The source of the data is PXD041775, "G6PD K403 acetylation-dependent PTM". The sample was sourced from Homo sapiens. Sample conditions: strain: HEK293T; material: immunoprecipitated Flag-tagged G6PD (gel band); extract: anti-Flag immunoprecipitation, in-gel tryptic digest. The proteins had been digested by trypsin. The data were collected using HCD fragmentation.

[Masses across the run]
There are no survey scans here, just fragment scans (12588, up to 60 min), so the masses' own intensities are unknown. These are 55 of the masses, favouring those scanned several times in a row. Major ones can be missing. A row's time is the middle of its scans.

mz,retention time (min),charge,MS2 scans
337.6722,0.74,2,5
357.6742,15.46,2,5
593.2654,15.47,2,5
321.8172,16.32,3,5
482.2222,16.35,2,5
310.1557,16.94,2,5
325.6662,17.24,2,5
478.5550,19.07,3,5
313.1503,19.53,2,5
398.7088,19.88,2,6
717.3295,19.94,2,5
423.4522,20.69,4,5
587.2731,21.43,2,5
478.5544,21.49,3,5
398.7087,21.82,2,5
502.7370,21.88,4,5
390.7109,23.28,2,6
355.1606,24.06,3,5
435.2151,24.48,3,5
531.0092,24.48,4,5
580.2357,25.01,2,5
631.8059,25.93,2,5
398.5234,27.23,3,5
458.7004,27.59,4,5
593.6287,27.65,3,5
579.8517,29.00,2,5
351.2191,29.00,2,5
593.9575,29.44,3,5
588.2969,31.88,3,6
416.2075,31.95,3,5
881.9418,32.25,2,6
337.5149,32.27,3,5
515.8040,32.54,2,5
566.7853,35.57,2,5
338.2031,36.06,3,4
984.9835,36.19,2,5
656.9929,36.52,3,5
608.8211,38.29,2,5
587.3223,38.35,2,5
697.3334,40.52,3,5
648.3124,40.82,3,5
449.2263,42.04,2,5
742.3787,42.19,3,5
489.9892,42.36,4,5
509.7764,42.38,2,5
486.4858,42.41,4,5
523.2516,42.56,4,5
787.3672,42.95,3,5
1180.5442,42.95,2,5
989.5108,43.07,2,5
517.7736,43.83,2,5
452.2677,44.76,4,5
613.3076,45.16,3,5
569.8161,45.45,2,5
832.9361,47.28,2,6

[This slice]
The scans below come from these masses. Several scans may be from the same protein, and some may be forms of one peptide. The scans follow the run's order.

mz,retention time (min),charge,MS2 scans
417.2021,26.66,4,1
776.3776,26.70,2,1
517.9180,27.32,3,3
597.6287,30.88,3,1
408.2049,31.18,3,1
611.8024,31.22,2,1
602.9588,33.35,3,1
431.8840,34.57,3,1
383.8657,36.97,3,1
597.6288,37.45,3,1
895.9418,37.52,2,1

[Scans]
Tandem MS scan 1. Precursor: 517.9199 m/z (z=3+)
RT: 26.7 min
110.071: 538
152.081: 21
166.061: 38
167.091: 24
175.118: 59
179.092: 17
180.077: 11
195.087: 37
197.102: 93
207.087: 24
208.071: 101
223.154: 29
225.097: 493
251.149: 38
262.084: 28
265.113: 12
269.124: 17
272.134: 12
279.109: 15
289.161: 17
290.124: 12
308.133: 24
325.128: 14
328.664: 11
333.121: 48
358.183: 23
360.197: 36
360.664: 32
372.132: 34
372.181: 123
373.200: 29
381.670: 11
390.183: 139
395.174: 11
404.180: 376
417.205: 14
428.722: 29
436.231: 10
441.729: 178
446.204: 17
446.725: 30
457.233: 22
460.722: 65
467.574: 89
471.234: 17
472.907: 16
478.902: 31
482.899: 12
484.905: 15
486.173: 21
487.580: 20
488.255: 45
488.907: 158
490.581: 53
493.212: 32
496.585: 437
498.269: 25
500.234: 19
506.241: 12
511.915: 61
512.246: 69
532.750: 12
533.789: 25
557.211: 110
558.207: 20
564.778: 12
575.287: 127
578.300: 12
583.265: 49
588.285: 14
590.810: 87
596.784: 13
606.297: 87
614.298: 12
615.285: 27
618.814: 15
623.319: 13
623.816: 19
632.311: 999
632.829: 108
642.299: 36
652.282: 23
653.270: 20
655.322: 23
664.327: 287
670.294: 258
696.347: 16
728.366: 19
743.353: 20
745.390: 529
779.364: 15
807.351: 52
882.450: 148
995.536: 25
Assignments: 175.118 is y1+ +R | 289.161 is y2+ +N | 360.197 is y3+ +A | 488.255 is y4+ +Q | 575.287 is y5+ +S | 632.311 is y6+ +G | 745.390 is y7+ +L | 373.200 is y7++ | 882.450 is y8+ +H | 441.729 is y8++ | 995.536 is y9+ +L | 498.269 is y9++ | 533.789 is y10++ +A | 590.810 is y11++ +N | 664.327 is y12++ +M[Oxidation] | 488.907 is y13+++ +H | 225.097 is b2+ +SH | 372.132 is b3+ +M[Oxidation] | 486.173 is b4+ +N | 557.211 is b5+ +A | 279.109 is b5++ | 670.294 is b6+ +L | 807.351 is b7+ +H | 404.180 is b7++ | 460.722 is b8++ +L | 532.750 is b10++ +GS | 272.134 is y2-NH3+ | 614.298 is y6-H2O+ | 615.285 is y6-NH3+ | 728.366 is y7-NH3+ | 655.322 is y12-H2O++ | 207.087 is b2-H2O+ | 308.133 is b3-CH4SO+ | 493.212 is b5-CH4SO+ | 606.297 is b6-CH4SO+ | 652.282 is b6-H2O+ | 653.270 is b6-NH3+ | 743.353 is b7-CH4SO+ | 395.174 is b7-H2O++ | 197.102 is a2+ | 642.299 is a6+ | 496.585 is precursor-CH4SO+++ | 511.915 is precursor-H2O+++ | 512.246 is precursor-NH3+++ | 223.154 is LH-CO internal | 251.149 is LH internal | 262.084 is M[Oxidation]N internal | 333.121 is M[Oxidation]NA internal | 436.231 is NALH internal | 446.204 is M[Oxidation]NAL internal | 110.071 is immonium H
Call: SHM[Oxidation]NALHLGSQANR (prob. 0.99)
From: Glucose-6-phosphate 1-dehydrogenase (G6PD, P11413)

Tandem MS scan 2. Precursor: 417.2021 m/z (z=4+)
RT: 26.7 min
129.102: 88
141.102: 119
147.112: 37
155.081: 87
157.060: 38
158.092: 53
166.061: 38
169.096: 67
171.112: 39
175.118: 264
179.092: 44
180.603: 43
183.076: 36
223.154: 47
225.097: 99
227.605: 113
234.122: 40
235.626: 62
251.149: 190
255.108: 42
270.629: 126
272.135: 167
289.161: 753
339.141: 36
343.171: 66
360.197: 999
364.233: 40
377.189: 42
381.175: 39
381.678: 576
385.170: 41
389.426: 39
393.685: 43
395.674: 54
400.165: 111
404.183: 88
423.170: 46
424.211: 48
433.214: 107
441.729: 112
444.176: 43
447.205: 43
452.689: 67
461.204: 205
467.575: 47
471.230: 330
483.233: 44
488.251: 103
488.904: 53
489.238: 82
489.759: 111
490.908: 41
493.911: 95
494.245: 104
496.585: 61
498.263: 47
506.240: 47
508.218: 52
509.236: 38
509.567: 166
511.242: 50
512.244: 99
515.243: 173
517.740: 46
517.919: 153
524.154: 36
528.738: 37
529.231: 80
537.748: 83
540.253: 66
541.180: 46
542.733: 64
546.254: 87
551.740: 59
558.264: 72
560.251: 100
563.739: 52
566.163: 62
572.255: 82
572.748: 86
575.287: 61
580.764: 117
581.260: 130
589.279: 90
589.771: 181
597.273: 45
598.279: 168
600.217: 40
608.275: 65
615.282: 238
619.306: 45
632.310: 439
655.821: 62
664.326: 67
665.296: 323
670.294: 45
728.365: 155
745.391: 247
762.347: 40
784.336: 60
Compared with scan 1, the neutral mass is about 114.04 Da heavier. Shared peaks include scan 1's y4+, y5+, y6+, y7+, y8++, y9++, y12++ and y13+++. Shifted by that mass, divided by the ion's charge: that scan's b2+ to 339.141 (b3+ here), b4+ to 600.217 (b5+ here), b6+ to 784.336 (b7+ here), b7++ to 461.204 (b8++ here), b8++ to 517.740 (b9++ here).
Assignments: 175.118 is y1+ +R | 289.161 is y2+ +N | 360.197 is y3+ +A | 180.603 is y3++ | 488.251 is y4+ +Q | 575.287 is y5+ +S | 632.310 is y6+ +G | 745.391 is y7+ +L | 441.729 is y8++ +H | 498.263 is y9++ +L | 664.326 is y12++ +M[Oxidation]NA | 488.904 is y13+++ +H | 517.919 is y14+++ +S | 339.141 is b3+ +NSH | 600.217 is b5+ +M[Oxidation]N | 784.336 is b7+ +AL | 461.204 is b8++ +H | 517.740 is b9++ +L | 546.254 is b10++ +G | 589.771 is b11++ +S | 158.092 is y1-NH3+ | 272.135 is y2-NH3+ | 343.171 is y3-NH3+ | 471.230 is y4-NH3+ | 558.264 is y5-NH3+ | 615.282 is y6-NH3+ | 728.365 is y7-NH3+ | 433.214 is y8-NH3++ | 489.759 is y9-NH3++ | 655.821 is y12-NH3++ | 452.689 is b8-NH3++ | 509.236 is b9-NH3++ | 537.748 is b10-NH3++ | 580.764 is b11-H2O++ | 581.260 is b11-NH3++ | 171.112 is LG internal | 223.154 is LH-CO internal | 225.097 is SH internal | 251.149 is LH internal | 364.233 is LHL internal | 489.238 is y13+++ M+1
Call: NSHM[Oxidation]NALHLGSQANR (prob. 0.99)
From: Glucose-6-phosphate 1-dehydrogenase (G6PD, P11413)

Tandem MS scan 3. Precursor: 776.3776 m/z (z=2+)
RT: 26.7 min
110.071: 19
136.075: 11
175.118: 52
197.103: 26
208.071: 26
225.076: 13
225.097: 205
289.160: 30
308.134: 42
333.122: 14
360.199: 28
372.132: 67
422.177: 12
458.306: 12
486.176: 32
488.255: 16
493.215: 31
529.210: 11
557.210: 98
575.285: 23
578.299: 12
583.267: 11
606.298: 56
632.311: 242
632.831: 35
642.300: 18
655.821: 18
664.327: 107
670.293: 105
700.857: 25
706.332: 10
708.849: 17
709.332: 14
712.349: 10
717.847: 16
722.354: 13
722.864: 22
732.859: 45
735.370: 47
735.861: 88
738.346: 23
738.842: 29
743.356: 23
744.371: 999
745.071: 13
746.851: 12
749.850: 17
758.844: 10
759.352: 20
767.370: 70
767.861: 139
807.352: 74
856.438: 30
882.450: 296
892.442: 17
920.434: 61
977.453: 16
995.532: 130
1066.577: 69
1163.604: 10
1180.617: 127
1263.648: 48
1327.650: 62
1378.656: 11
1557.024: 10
Same neutral mass as scan 1, at another charge and at about the same time. Recurring here: scan 1's y2+, y3+, y4+, y5+, y6+, y8+, y9+ and y12++.
Assignments: 175.118 is y1+ +R | 289.160 is y2+ +N | 360.199 is y3+ +A | 488.255 is y4+ +Q | 575.285 is y5+ +S | 632.311 is y6+ +G | 882.450 is y8+ +HL | 995.532 is y9+ +L | 1066.577 is y10+ +A | 1180.617 is y11+ +N | 1327.650 is y12+ +M[Oxidation] | 664.327 is y12++ | 732.859 is y13++ +H | 225.097 is b2+ +SH | 372.132 is b3+ +M[Oxidation] | 486.176 is b4+ +N | 557.210 is b5+ +A | 670.293 is b6+ +L | 807.352 is b7+ +H | 920.434 is b8+ +L | 977.453 is b9+ +G | 1263.648 is y12-CH4SO+ | 655.821 is y12-NH3++ | 700.857 is y13-CH4SO++ | 308.134 is b3-CH4SO+ | 422.177 is b4-CH4SO+ | 493.215 is b5-CH4SO+ | 606.298 is b6-CH4SO+ | 743.356 is b7-CH4SO+ | 856.438 is b8-CH4SO+ | 197.103 is a2+ | 642.300 is a6+ | 892.442 is a8+ | 744.371 is precursor-CH4SO++ | 767.370 is precursor-H2O++ | 767.861 is precursor-NH3++ | 333.122 is M[Oxidation]NA internal | 110.071 is immonium H
Call: SHM[Oxidation]NALHLGSQANR (prob. 0.99)
From: Glucose-6-phosphate 1-dehydrogenase (G6PD, P11413)

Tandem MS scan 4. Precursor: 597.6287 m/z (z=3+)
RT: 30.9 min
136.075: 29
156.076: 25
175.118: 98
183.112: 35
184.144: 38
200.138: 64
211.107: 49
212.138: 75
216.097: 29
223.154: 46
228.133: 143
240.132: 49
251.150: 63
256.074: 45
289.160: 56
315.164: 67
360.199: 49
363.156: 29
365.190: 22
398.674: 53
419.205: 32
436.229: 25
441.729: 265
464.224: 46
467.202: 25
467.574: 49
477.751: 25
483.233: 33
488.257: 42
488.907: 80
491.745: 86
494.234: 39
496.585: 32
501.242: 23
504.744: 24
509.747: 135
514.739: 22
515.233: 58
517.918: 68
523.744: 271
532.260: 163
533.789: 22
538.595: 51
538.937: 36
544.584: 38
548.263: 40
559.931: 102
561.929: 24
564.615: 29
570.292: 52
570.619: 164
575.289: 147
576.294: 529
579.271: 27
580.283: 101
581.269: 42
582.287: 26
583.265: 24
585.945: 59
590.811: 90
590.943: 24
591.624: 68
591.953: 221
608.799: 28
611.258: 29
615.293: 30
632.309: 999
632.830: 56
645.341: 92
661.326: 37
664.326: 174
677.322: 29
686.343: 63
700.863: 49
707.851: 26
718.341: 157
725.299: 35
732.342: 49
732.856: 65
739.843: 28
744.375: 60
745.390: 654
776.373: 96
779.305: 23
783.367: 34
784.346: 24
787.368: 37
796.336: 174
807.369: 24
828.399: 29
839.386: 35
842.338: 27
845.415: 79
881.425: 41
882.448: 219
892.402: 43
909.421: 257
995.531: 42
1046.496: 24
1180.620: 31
Relative to scan 2, this peptide measures about 125.08 Da heavier. Shared peaks include scan 2's y1+, y2+, y3+, y4+, y5+, y6+, y7+ and y8++. Shifted by that mass, divided by the ion's charge: scan 2's b5+ to 725.299 (b6+ here), b7+ to 909.421 (b8+ here), b8++ to 523.744 (b9++ here), b9++ to 580.283 (b10++ here), b10++ to 608.799 (b11++ here).
Assignments: 175.118 is y1+ +R | 289.160 is y2+ +N | 360.199 is y3+ +A | 488.257 is y4+ +Q | 575.289 is y5+ +S | 632.309 is y6+ +G | 745.390 is y7+ +L | 882.448 is y8+ +H | 441.729 is y8++ | 995.531 is y9+ +L | 533.789 is y10++ +A | 1180.620 is y11+ +N | 590.811 is y11++ | 839.386 is y15++ | 559.931 is y15+++ | 228.133 is b2+ +LN | 611.258 is b5+ +S[Formyl]HM | 725.299 is b6+ +N | 363.156 is b6++ | 796.336 is b7+ +A | 398.674 is b7++ | 909.421 is b8+ +L | 523.744 is b9++ +H | 580.283 is b10++ +L | 608.799 is b11++ +G | 211.107 is b2-NH3+ | 779.305 is b7-NH3+ | 892.402 is b8-NH3+ | 514.739 is b9-H2O++ | 515.233 is b9-NH3++ | 200.138 is a2+ | 315.164 is a3+ | 583.265 is a5+ | 881.425 is a8+ | 591.624 is precursor-H2O+++ | 591.953 is precursor-NH3+++ | 216.097 is SQ internal | 223.154 is LH-CO internal | 251.150 is LH internal | 436.229 is NALH internal
Call: LNS[Formyl]HMNALHLGSQANR (prob. 0.70)
From: Glucose-6-phosphate 1-dehydrogenase (G6PD, P11413), if the peptide is right

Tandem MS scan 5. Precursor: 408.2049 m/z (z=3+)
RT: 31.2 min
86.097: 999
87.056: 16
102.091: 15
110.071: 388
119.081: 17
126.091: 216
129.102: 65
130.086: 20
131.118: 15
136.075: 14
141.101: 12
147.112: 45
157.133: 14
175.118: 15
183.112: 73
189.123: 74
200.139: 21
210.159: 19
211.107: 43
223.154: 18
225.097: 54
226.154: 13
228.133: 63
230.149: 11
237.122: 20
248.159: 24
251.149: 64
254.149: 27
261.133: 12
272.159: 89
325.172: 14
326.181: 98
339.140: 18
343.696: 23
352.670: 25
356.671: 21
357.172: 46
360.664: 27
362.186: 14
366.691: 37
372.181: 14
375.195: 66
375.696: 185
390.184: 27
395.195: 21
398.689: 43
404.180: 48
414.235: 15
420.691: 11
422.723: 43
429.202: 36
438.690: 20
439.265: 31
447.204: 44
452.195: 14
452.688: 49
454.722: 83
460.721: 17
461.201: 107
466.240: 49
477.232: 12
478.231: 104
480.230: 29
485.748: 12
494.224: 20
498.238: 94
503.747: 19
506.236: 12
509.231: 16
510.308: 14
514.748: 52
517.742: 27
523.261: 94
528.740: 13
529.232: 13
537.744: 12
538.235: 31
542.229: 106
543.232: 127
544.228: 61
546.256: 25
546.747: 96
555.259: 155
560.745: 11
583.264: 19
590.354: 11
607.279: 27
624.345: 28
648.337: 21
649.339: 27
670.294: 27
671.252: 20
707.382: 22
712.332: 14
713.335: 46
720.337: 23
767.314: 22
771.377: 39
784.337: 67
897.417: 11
Assignments: 189.123 is y2+ +LG | 326.181 is y3+ +H | 439.265 is y4+ +L | 624.345 is y6+ +NA | 771.377 is y7+ +M[Oxidation] | 454.722 is y8++ +H | 498.238 is y9++ +S | 555.259 is y10++ +N | 228.133 is b2+ +LN | 784.337 is b7+ | 897.417 is b8+ +L | 517.742 is b9++ +H | 707.382 is y7-CH4SO+ | 422.723 is y8-CH4SO++ | 466.240 is y9-CH4SO++ | 523.261 is y10-CH4SO++ | 546.256 is y10-H2O++ | 546.747 is y10-NH3++ | 211.107 is b2-NH3+ | 720.337 is b7-CH4SO+ | 767.314 is b7-NH3+ | 509.231 is b9-NH3++ | 200.139 is a2+ | 223.154 is LH-CO internal | 225.097 is SH internal | 251.149 is LH internal | 339.140 is NSH internal | 86.097 is immonium L/I | 87.056 is immonium N | 110.071 is immonium H
Call: LNSHM[Oxidation]NALHLG (prob. 0.99)
From: Glucose-6-phosphate 1-dehydrogenase (G6PD, P11413)

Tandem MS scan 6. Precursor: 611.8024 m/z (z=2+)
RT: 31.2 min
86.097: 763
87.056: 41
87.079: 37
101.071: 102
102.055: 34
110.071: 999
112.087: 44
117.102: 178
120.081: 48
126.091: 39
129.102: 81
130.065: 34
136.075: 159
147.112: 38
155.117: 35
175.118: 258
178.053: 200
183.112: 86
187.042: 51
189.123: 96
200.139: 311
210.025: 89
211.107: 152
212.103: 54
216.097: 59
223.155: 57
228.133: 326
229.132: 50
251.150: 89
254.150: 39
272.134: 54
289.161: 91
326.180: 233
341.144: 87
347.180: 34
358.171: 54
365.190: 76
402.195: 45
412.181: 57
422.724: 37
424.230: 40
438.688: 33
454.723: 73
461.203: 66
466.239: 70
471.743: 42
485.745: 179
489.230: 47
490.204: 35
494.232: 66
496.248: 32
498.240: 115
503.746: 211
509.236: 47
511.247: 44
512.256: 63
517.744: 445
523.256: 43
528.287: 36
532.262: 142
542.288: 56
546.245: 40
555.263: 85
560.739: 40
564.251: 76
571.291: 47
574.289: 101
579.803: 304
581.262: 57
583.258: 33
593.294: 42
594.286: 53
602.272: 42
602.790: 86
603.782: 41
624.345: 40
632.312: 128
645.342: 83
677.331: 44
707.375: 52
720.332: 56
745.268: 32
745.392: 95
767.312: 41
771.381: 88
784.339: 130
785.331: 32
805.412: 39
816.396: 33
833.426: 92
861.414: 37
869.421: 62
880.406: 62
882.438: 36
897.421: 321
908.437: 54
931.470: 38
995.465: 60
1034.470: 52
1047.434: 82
Same neutral mass as scan 5, at another charge and at about the same time. The peaks in common include scan 5's b9++, y2+, y3+, y6+, y7+, y8++, y9++ and y10++.
Assignments: 189.123 is y2+ +LG | 326.180 is y3+ +H | 624.345 is y6+ +NAL | 771.381 is y7+ +M[Oxidation] | 908.437 is y8+ +H | 454.723 is y8++ | 995.465 is y9+ +S | 498.240 is y9++ | 555.263 is y10++ +N | 228.133 is b2+ +LN | 784.339 is b7+ | 897.421 is b8+ +L | 1034.470 is b9+ +H | 517.744 is b9++ | 574.289 is b10++ +L | 422.724 is y8-CH4SO++ | 931.470 is y9-CH4SO+ | 466.239 is y9-CH4SO++ | 489.230 is y9-H2O++ | 211.107 is b2-NH3+ | 767.312 is b7-NH3+ | 833.426 is b8-CH4SO+ | 509.236 is b9-NH3++ | 200.139 is a2+ | 579.803 is precursor-CH4SO++ | 602.790 is precursor-H2O++ | 223.155 is LH-CO internal | 251.150 is LH internal | 86.097 is immonium L/I | 87.056 is immonium N | 110.071 is immonium H
Call: LNSHM[Oxidation]NALHLG (prob. 0.99)
From: Glucose-6-phosphate 1-dehydrogenase (G6PD, P11413)

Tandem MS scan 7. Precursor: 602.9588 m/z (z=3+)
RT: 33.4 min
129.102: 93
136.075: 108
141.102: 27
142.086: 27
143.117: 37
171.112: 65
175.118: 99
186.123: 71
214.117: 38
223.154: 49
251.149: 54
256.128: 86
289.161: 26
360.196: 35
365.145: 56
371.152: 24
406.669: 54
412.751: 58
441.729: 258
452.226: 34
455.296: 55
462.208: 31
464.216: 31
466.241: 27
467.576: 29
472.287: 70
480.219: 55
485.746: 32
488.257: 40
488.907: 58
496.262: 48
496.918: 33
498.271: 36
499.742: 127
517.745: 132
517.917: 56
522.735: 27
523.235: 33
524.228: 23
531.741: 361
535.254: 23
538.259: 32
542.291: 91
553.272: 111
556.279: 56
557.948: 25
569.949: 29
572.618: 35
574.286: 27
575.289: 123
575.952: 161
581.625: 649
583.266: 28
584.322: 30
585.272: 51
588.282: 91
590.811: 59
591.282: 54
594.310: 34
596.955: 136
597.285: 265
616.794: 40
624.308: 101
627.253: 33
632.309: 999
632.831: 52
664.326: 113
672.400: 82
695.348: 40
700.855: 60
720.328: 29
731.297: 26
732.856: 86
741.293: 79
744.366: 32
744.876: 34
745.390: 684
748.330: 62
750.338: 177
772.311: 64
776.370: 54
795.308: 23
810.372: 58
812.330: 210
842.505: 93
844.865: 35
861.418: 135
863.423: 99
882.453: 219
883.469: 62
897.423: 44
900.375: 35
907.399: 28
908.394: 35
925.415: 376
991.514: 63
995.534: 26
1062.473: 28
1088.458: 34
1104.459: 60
Compared with scan 2, the neutral mass is about 141.08 Da heavier. The peaks in common include that scan's y5+, y6+, y7+, y8++, y9++, y12++, y13+++ and y14+++. Shifted by that mass, divided by the ion's charge: scan 2's b3+ to 480.219 (b4+ here), b5+ to 741.293 (b6+ here), b7+ to 925.415 (b8+ here), b8++ to 531.741 (b9++ here), b9++ to 588.282 (b10++ here).
Assignments: 175.118 is y1+ +R | 289.161 is y2+ +N | 360.196 is y3+ +A | 488.257 is y4+ +Q | 575.289 is y5+ +S | 632.309 is y6+ +G | 745.390 is y7+ +L | 882.453 is y8+ +H | 441.729 is y8++ | 995.534 is y9+ +L | 498.271 is y9++ | 590.811 is y11++ +NA | 664.326 is y12++ +M[Oxidation] | 732.856 is y13++ +H | 488.907 is y13+++ | 776.370 is y14++ +S | 517.917 is y14+++ | 142.086 is b1+ +[Formyl]-L | 256.128 is b2+ +N | 480.219 is b4+ +SH | 627.253 is b5+ +M[Oxidation] | 741.293 is b6+ +N | 371.152 is b6++ | 812.330 is b7+ +A | 406.669 is b7++ | 925.415 is b8+ +L | 1062.473 is b9+ +H | 531.741 is b9++ | 588.282 is b10++ +L | 616.794 is b11++ +G | 700.855 is y13-CH4SO++ | 462.208 is b4-H2O+ | 748.330 is b7-CH4SO+ | 795.308 is b7-NH3+ | 861.418 is b8-CH4SO+ | 907.399 is b8-H2O+ | 908.394 is b8-NH3+ | 522.735 is b9-H2O++ | 452.226 is a4+ | 897.423 is a8+ | 581.625 is precursor-CH4SO+++ | 596.955 is precursor-H2O+++ | 597.285 is precursor-NH3+++ | 143.117 is LG-CO internal | 171.112 is LG internal | 223.154 is LH-CO internal | 251.149 is LH internal | 523.235 is b9-H2O++ M+1
Call: [Formyl]-LNSHM[Oxidation]NALHLGSQANR (prob. 0.85)
From: Glucose-6-phosphate 1-dehydrogenase (G6PD, P11413)

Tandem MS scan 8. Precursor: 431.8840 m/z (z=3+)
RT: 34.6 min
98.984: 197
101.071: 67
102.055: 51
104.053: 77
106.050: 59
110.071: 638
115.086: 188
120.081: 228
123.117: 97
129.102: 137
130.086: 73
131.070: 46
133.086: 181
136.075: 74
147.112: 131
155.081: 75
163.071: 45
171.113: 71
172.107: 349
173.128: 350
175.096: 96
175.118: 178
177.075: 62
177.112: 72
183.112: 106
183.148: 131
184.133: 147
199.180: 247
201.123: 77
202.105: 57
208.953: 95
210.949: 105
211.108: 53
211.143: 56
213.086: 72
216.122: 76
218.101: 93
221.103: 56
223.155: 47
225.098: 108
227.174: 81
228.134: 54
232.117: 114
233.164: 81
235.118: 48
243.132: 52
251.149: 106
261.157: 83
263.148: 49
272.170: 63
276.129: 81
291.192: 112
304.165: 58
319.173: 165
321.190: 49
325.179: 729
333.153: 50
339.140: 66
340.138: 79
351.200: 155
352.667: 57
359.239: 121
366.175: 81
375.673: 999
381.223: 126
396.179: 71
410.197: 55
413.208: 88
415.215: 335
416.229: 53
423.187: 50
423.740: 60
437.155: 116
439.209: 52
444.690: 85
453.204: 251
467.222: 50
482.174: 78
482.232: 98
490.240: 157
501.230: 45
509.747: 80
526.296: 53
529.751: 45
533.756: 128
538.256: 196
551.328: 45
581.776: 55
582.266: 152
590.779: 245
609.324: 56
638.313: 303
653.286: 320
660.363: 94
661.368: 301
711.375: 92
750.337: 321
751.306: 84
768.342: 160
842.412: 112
Against scan 5, the neutral mass is about 71.04 Da heavier. Recurring here: that scan's b2+. Moved by the same mass, divided by the ion's charge: scan 5's y7+ to 842.412 (y8+ here), y8++ to 490.240 (y9++ here), y9++ to 533.756 (y10++ here), y10++ to 590.779 (y11++ here).
Assignments: 106.050 is y1+ +S | 163.071 is y2+ +G | 413.208 is y4+ +HL | 526.296 is y5+ +L | 711.375 is y7+ +NA | 842.412 is y8+ +M | 490.240 is y9++ +H | 533.756 is y10++ +S | 590.779 is y11++ +N | 228.134 is b2+ +LN | 768.342 is b7+ | 509.747 is b9++ +LH | 581.776 is y11-H2O++ | 582.266 is y11-NH3++ | 211.108 is b2-NH3+ | 218.101 is b4-NH3++ | 750.337 is b7-H2O+ | 751.306 is b7-NH3+ | 375.673 is b7-H2O++ | 501.230 is b9-NH3++ | 339.140 is NSH internal | 104.053 is immonium M | 110.071 is immonium H
Call: LNSHMNALHLGS (prob. 0.99)
From: Glucose-6-phosphate 1-dehydrogenase (G6PD, P11413)

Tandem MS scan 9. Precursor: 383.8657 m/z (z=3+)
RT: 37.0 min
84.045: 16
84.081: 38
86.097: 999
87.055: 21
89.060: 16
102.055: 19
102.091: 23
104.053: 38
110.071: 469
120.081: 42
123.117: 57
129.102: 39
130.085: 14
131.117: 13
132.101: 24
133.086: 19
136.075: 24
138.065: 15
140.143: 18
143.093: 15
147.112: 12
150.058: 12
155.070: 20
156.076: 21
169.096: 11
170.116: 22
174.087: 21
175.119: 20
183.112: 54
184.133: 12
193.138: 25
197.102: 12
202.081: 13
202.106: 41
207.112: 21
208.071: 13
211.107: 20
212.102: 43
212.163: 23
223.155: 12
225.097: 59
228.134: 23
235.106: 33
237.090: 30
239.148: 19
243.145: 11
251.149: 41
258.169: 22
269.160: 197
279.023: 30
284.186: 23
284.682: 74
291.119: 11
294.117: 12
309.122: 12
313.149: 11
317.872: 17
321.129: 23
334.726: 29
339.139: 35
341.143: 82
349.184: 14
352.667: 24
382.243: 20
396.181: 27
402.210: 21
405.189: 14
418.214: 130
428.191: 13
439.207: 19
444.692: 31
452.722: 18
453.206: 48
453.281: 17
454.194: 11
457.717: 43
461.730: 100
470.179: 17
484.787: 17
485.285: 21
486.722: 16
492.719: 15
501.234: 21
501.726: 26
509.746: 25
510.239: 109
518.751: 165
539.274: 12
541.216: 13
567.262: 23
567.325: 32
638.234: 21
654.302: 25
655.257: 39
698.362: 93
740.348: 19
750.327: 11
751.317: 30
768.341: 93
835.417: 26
Compared with scan 8, this peptide measures about 144.05 Da lighter. Shared peaks include scan 8's b2+, b7+ and b9++. Moved by the same mass, divided by the ion's charge: that scan's y4+ to 269.160 (y2+ here), y5+ to 382.243 (y3+ here), y7+ to 567.325 (y5+ here), y8+ to 698.362 (y6+ here), y9++ to 418.214 (y7++ here).
Assignments: 132.101 is y1+ +L | 269.160 is y2+ +H | 382.243 is y3+ +L | 453.281 is y4+ +A | 567.325 is y5+ +N | 698.362 is y6+ +M | 835.417 is y7+ +H | 418.214 is y7++ | 461.730 is y8++ +S | 518.751 is y9++ +N | 228.134 is b2+ +LN | 768.341 is b7+ | 509.746 is b9++ +LH | 251.149 is y2-H2O+ | 452.722 is y8-H2O++ | 510.239 is y9-NH3++ | 211.107 is b2-NH3+ | 750.327 is b7-H2O+ | 751.317 is b7-NH3+ | 501.234 is b9-NH3++ | 740.348 is a7+ | 174.087 is NS-CO internal | 197.102 is SH-CO internal | 202.081 is NS internal | 225.097 is SH internal | 321.129 is NSH-H2O internal | 339.139 is NSH internal | 470.179 is NSHM internal | 86.097 is immonium L/I | 87.055 is immonium N | 104.053 is immonium M | 110.071 is immonium H
Call: LNSHMNALHL (prob. 0.99)
From: Glucose-6-phosphate 1-dehydrogenase (G6PD, P11413)

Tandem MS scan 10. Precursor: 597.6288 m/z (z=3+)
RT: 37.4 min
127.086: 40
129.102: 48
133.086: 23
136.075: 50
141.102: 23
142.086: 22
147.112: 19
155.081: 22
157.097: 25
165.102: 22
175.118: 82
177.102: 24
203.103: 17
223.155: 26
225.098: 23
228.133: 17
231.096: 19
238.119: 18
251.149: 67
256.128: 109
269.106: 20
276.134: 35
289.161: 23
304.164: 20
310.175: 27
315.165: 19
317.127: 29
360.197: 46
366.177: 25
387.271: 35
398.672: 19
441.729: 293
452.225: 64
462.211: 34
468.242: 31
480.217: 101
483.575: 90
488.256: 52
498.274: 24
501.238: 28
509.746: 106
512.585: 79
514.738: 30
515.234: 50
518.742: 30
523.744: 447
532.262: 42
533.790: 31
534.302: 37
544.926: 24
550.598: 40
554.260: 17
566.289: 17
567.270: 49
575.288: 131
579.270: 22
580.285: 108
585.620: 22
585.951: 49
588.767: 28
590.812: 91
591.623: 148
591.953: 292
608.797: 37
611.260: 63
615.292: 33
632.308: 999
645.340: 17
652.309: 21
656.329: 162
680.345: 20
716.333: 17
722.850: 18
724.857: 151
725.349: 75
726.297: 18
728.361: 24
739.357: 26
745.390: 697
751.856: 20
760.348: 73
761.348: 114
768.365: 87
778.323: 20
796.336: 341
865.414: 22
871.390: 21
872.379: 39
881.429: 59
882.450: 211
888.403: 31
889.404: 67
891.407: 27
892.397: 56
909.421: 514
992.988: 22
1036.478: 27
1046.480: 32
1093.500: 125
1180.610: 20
Against scan 7, the neutral mass is about 15.99 Da lighter. The peaks in common include scan 7's y4+, y5+, y6+, y7+, y8+, y8++, y9++ and y11++. Moved by the same mass, divided by the ion's charge: that scan's b5+ to 611.260, b7+ to 796.336, b7++ to 398.672, b8+ to 909.421, b9+ to 1046.480.
Assignments: 175.118 is y1+ +R | 289.161 is y2+ +N | 360.197 is y3+ +A | 488.256 is y4+ +Q | 575.288 is y5+ +S | 632.308 is y6+ +G | 745.390 is y7+ +L | 882.450 is y8+ +H | 441.729 is y8++ | 498.274 is y9++ +L | 533.790 is y10++ +A | 1180.610 is y11+ +N | 590.812 is y11++ | 656.329 is y12++ +M | 724.857 is y13++ +H | 483.575 is y13+++ | 512.585 is y14+++ +S | 550.598 is y15+++ +N | 142.086 is b1+ +[Formyl]-L | 256.128 is b2+ +N | 480.217 is b4+ +SH | 611.260 is b5+ +M | 796.336 is b7+ +NA | 398.672 is b7++ | 909.421 is b8+ +L | 1046.480 is b9+ +H | 523.744 is b9++ | 580.285 is b10++ +L | 608.797 is b11++ +G | 652.309 is b12++ +S | 716.333 is b13++ +Q | 751.856 is b14++ +A | 728.361 is y7-NH3+ | 865.414 is y8-NH3+ | 238.119 is b2-H2O+ | 462.211 is b4-H2O+ | 778.323 is b7-H2O+ | 891.407 is b8-H2O+ | 892.397 is b8-NH3+ | 514.738 is b9-H2O++ | 515.234 is b9-NH3++ | 228.133 is a2+ | 315.165 is a3+ | 452.225 is a4+ | 881.429 is a8+ | 591.623 is precursor-H2O+++ | 591.953 is precursor-NH3+++ | 223.155 is LH-CO internal | 225.098 is SH internal | 251.149 is LH internal | 269.106 is HM internal | 317.127 is MNA internal
Call: [Formyl]-LNSHMNALHLGSQANR (prob. 0.85)
From: Glucose-6-phosphate 1-dehydrogenase (G6PD, P11413)

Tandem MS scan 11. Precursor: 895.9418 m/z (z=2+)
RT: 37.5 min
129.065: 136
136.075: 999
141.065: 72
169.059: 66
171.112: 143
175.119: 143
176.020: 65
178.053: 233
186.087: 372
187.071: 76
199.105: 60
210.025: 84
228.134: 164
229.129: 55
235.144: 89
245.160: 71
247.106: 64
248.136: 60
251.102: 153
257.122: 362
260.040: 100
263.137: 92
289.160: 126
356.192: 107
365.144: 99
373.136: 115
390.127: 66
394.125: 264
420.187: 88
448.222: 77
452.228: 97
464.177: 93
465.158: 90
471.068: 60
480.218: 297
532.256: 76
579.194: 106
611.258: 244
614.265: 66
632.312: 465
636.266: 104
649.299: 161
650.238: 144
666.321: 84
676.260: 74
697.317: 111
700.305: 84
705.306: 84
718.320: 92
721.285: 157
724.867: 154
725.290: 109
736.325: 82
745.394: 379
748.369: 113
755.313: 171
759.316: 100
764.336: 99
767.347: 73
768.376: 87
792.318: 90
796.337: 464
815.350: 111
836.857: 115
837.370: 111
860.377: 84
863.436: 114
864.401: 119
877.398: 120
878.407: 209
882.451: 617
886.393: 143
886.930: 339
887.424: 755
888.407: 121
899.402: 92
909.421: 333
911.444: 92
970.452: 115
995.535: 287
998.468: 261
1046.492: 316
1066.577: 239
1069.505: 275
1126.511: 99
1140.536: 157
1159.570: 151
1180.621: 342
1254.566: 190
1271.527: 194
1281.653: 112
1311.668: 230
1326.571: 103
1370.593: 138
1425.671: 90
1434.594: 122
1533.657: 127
Assignments: 175.119 is y1+ +R | 289.160 is y2+ +N | 632.312 is y6+ | 745.394 is y7+ +L | 882.451 is y8+ +H | 995.535 is y9+ +L | 1066.577 is y10+ +A | 1180.621 is y11+ +N | 1311.668 is y12+ +M | 724.867 is y13++ +H | 768.376 is y14++ +S | 480.218 is b4+ | 611.258 is b5+ +M | 725.290 is b6+ +N | 796.337 is b7+ +A | 909.421 is b8+ +L | 1046.492 is b9+ +H | 1159.570 is b10+ +L | 228.134 is a2+ | 452.228 is a4+ | 886.930 is precursor-H2O++ | 887.424 is precursor-NH3++
Call: [Formyl]-LNSHMNALHLGSQANR (prob. 0.45) or LNS[Formyl]HMNALHLGSQANR (prob. 0.45)
The site of the modification is ambiguous.
From: Glucose-6-phosphate 1-dehydrogenase (G6PD, P11413)

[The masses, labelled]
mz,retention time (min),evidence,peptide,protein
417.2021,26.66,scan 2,NSHM[Oxidation]NALHLGSQANR,G6PD
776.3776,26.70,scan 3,SHM[Oxidation]NALHLGSQANR,G6PD
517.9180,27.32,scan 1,SHM[Oxidation]NALHLGSQANR,G6PD
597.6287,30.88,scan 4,LNS[Formyl]HMNALHLGSQANR (uncertain),"G6PD, if the peptide is right"
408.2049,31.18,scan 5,LNSHM[Oxidation]NALHLG,G6PD
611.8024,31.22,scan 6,LNSHM[Oxidation]NALHLG,G6PD
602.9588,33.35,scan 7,[Formyl]-LNSHM[Oxidation]NALHLGSQANR,G6PD
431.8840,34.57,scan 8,LNSHMNALHLGS,G6PD
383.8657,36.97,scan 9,LNSHMNALHL,G6PD
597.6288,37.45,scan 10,[Formyl]-LNSHMNALHLGSQANR,G6PD
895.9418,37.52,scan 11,[Formyl]-LNSHMNALHLGSQANR (site uncertain),G6PD

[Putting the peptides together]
- Scans 1, 2, 3, 5, 6, 7, 8, 9, 10 and 11: 6 peptides of Glucose-6-phosphate 1-dehydrogenase (G6PD, P11413). These scans cover residues 121-136 of its 515 residues. Scan 4 may belong here too.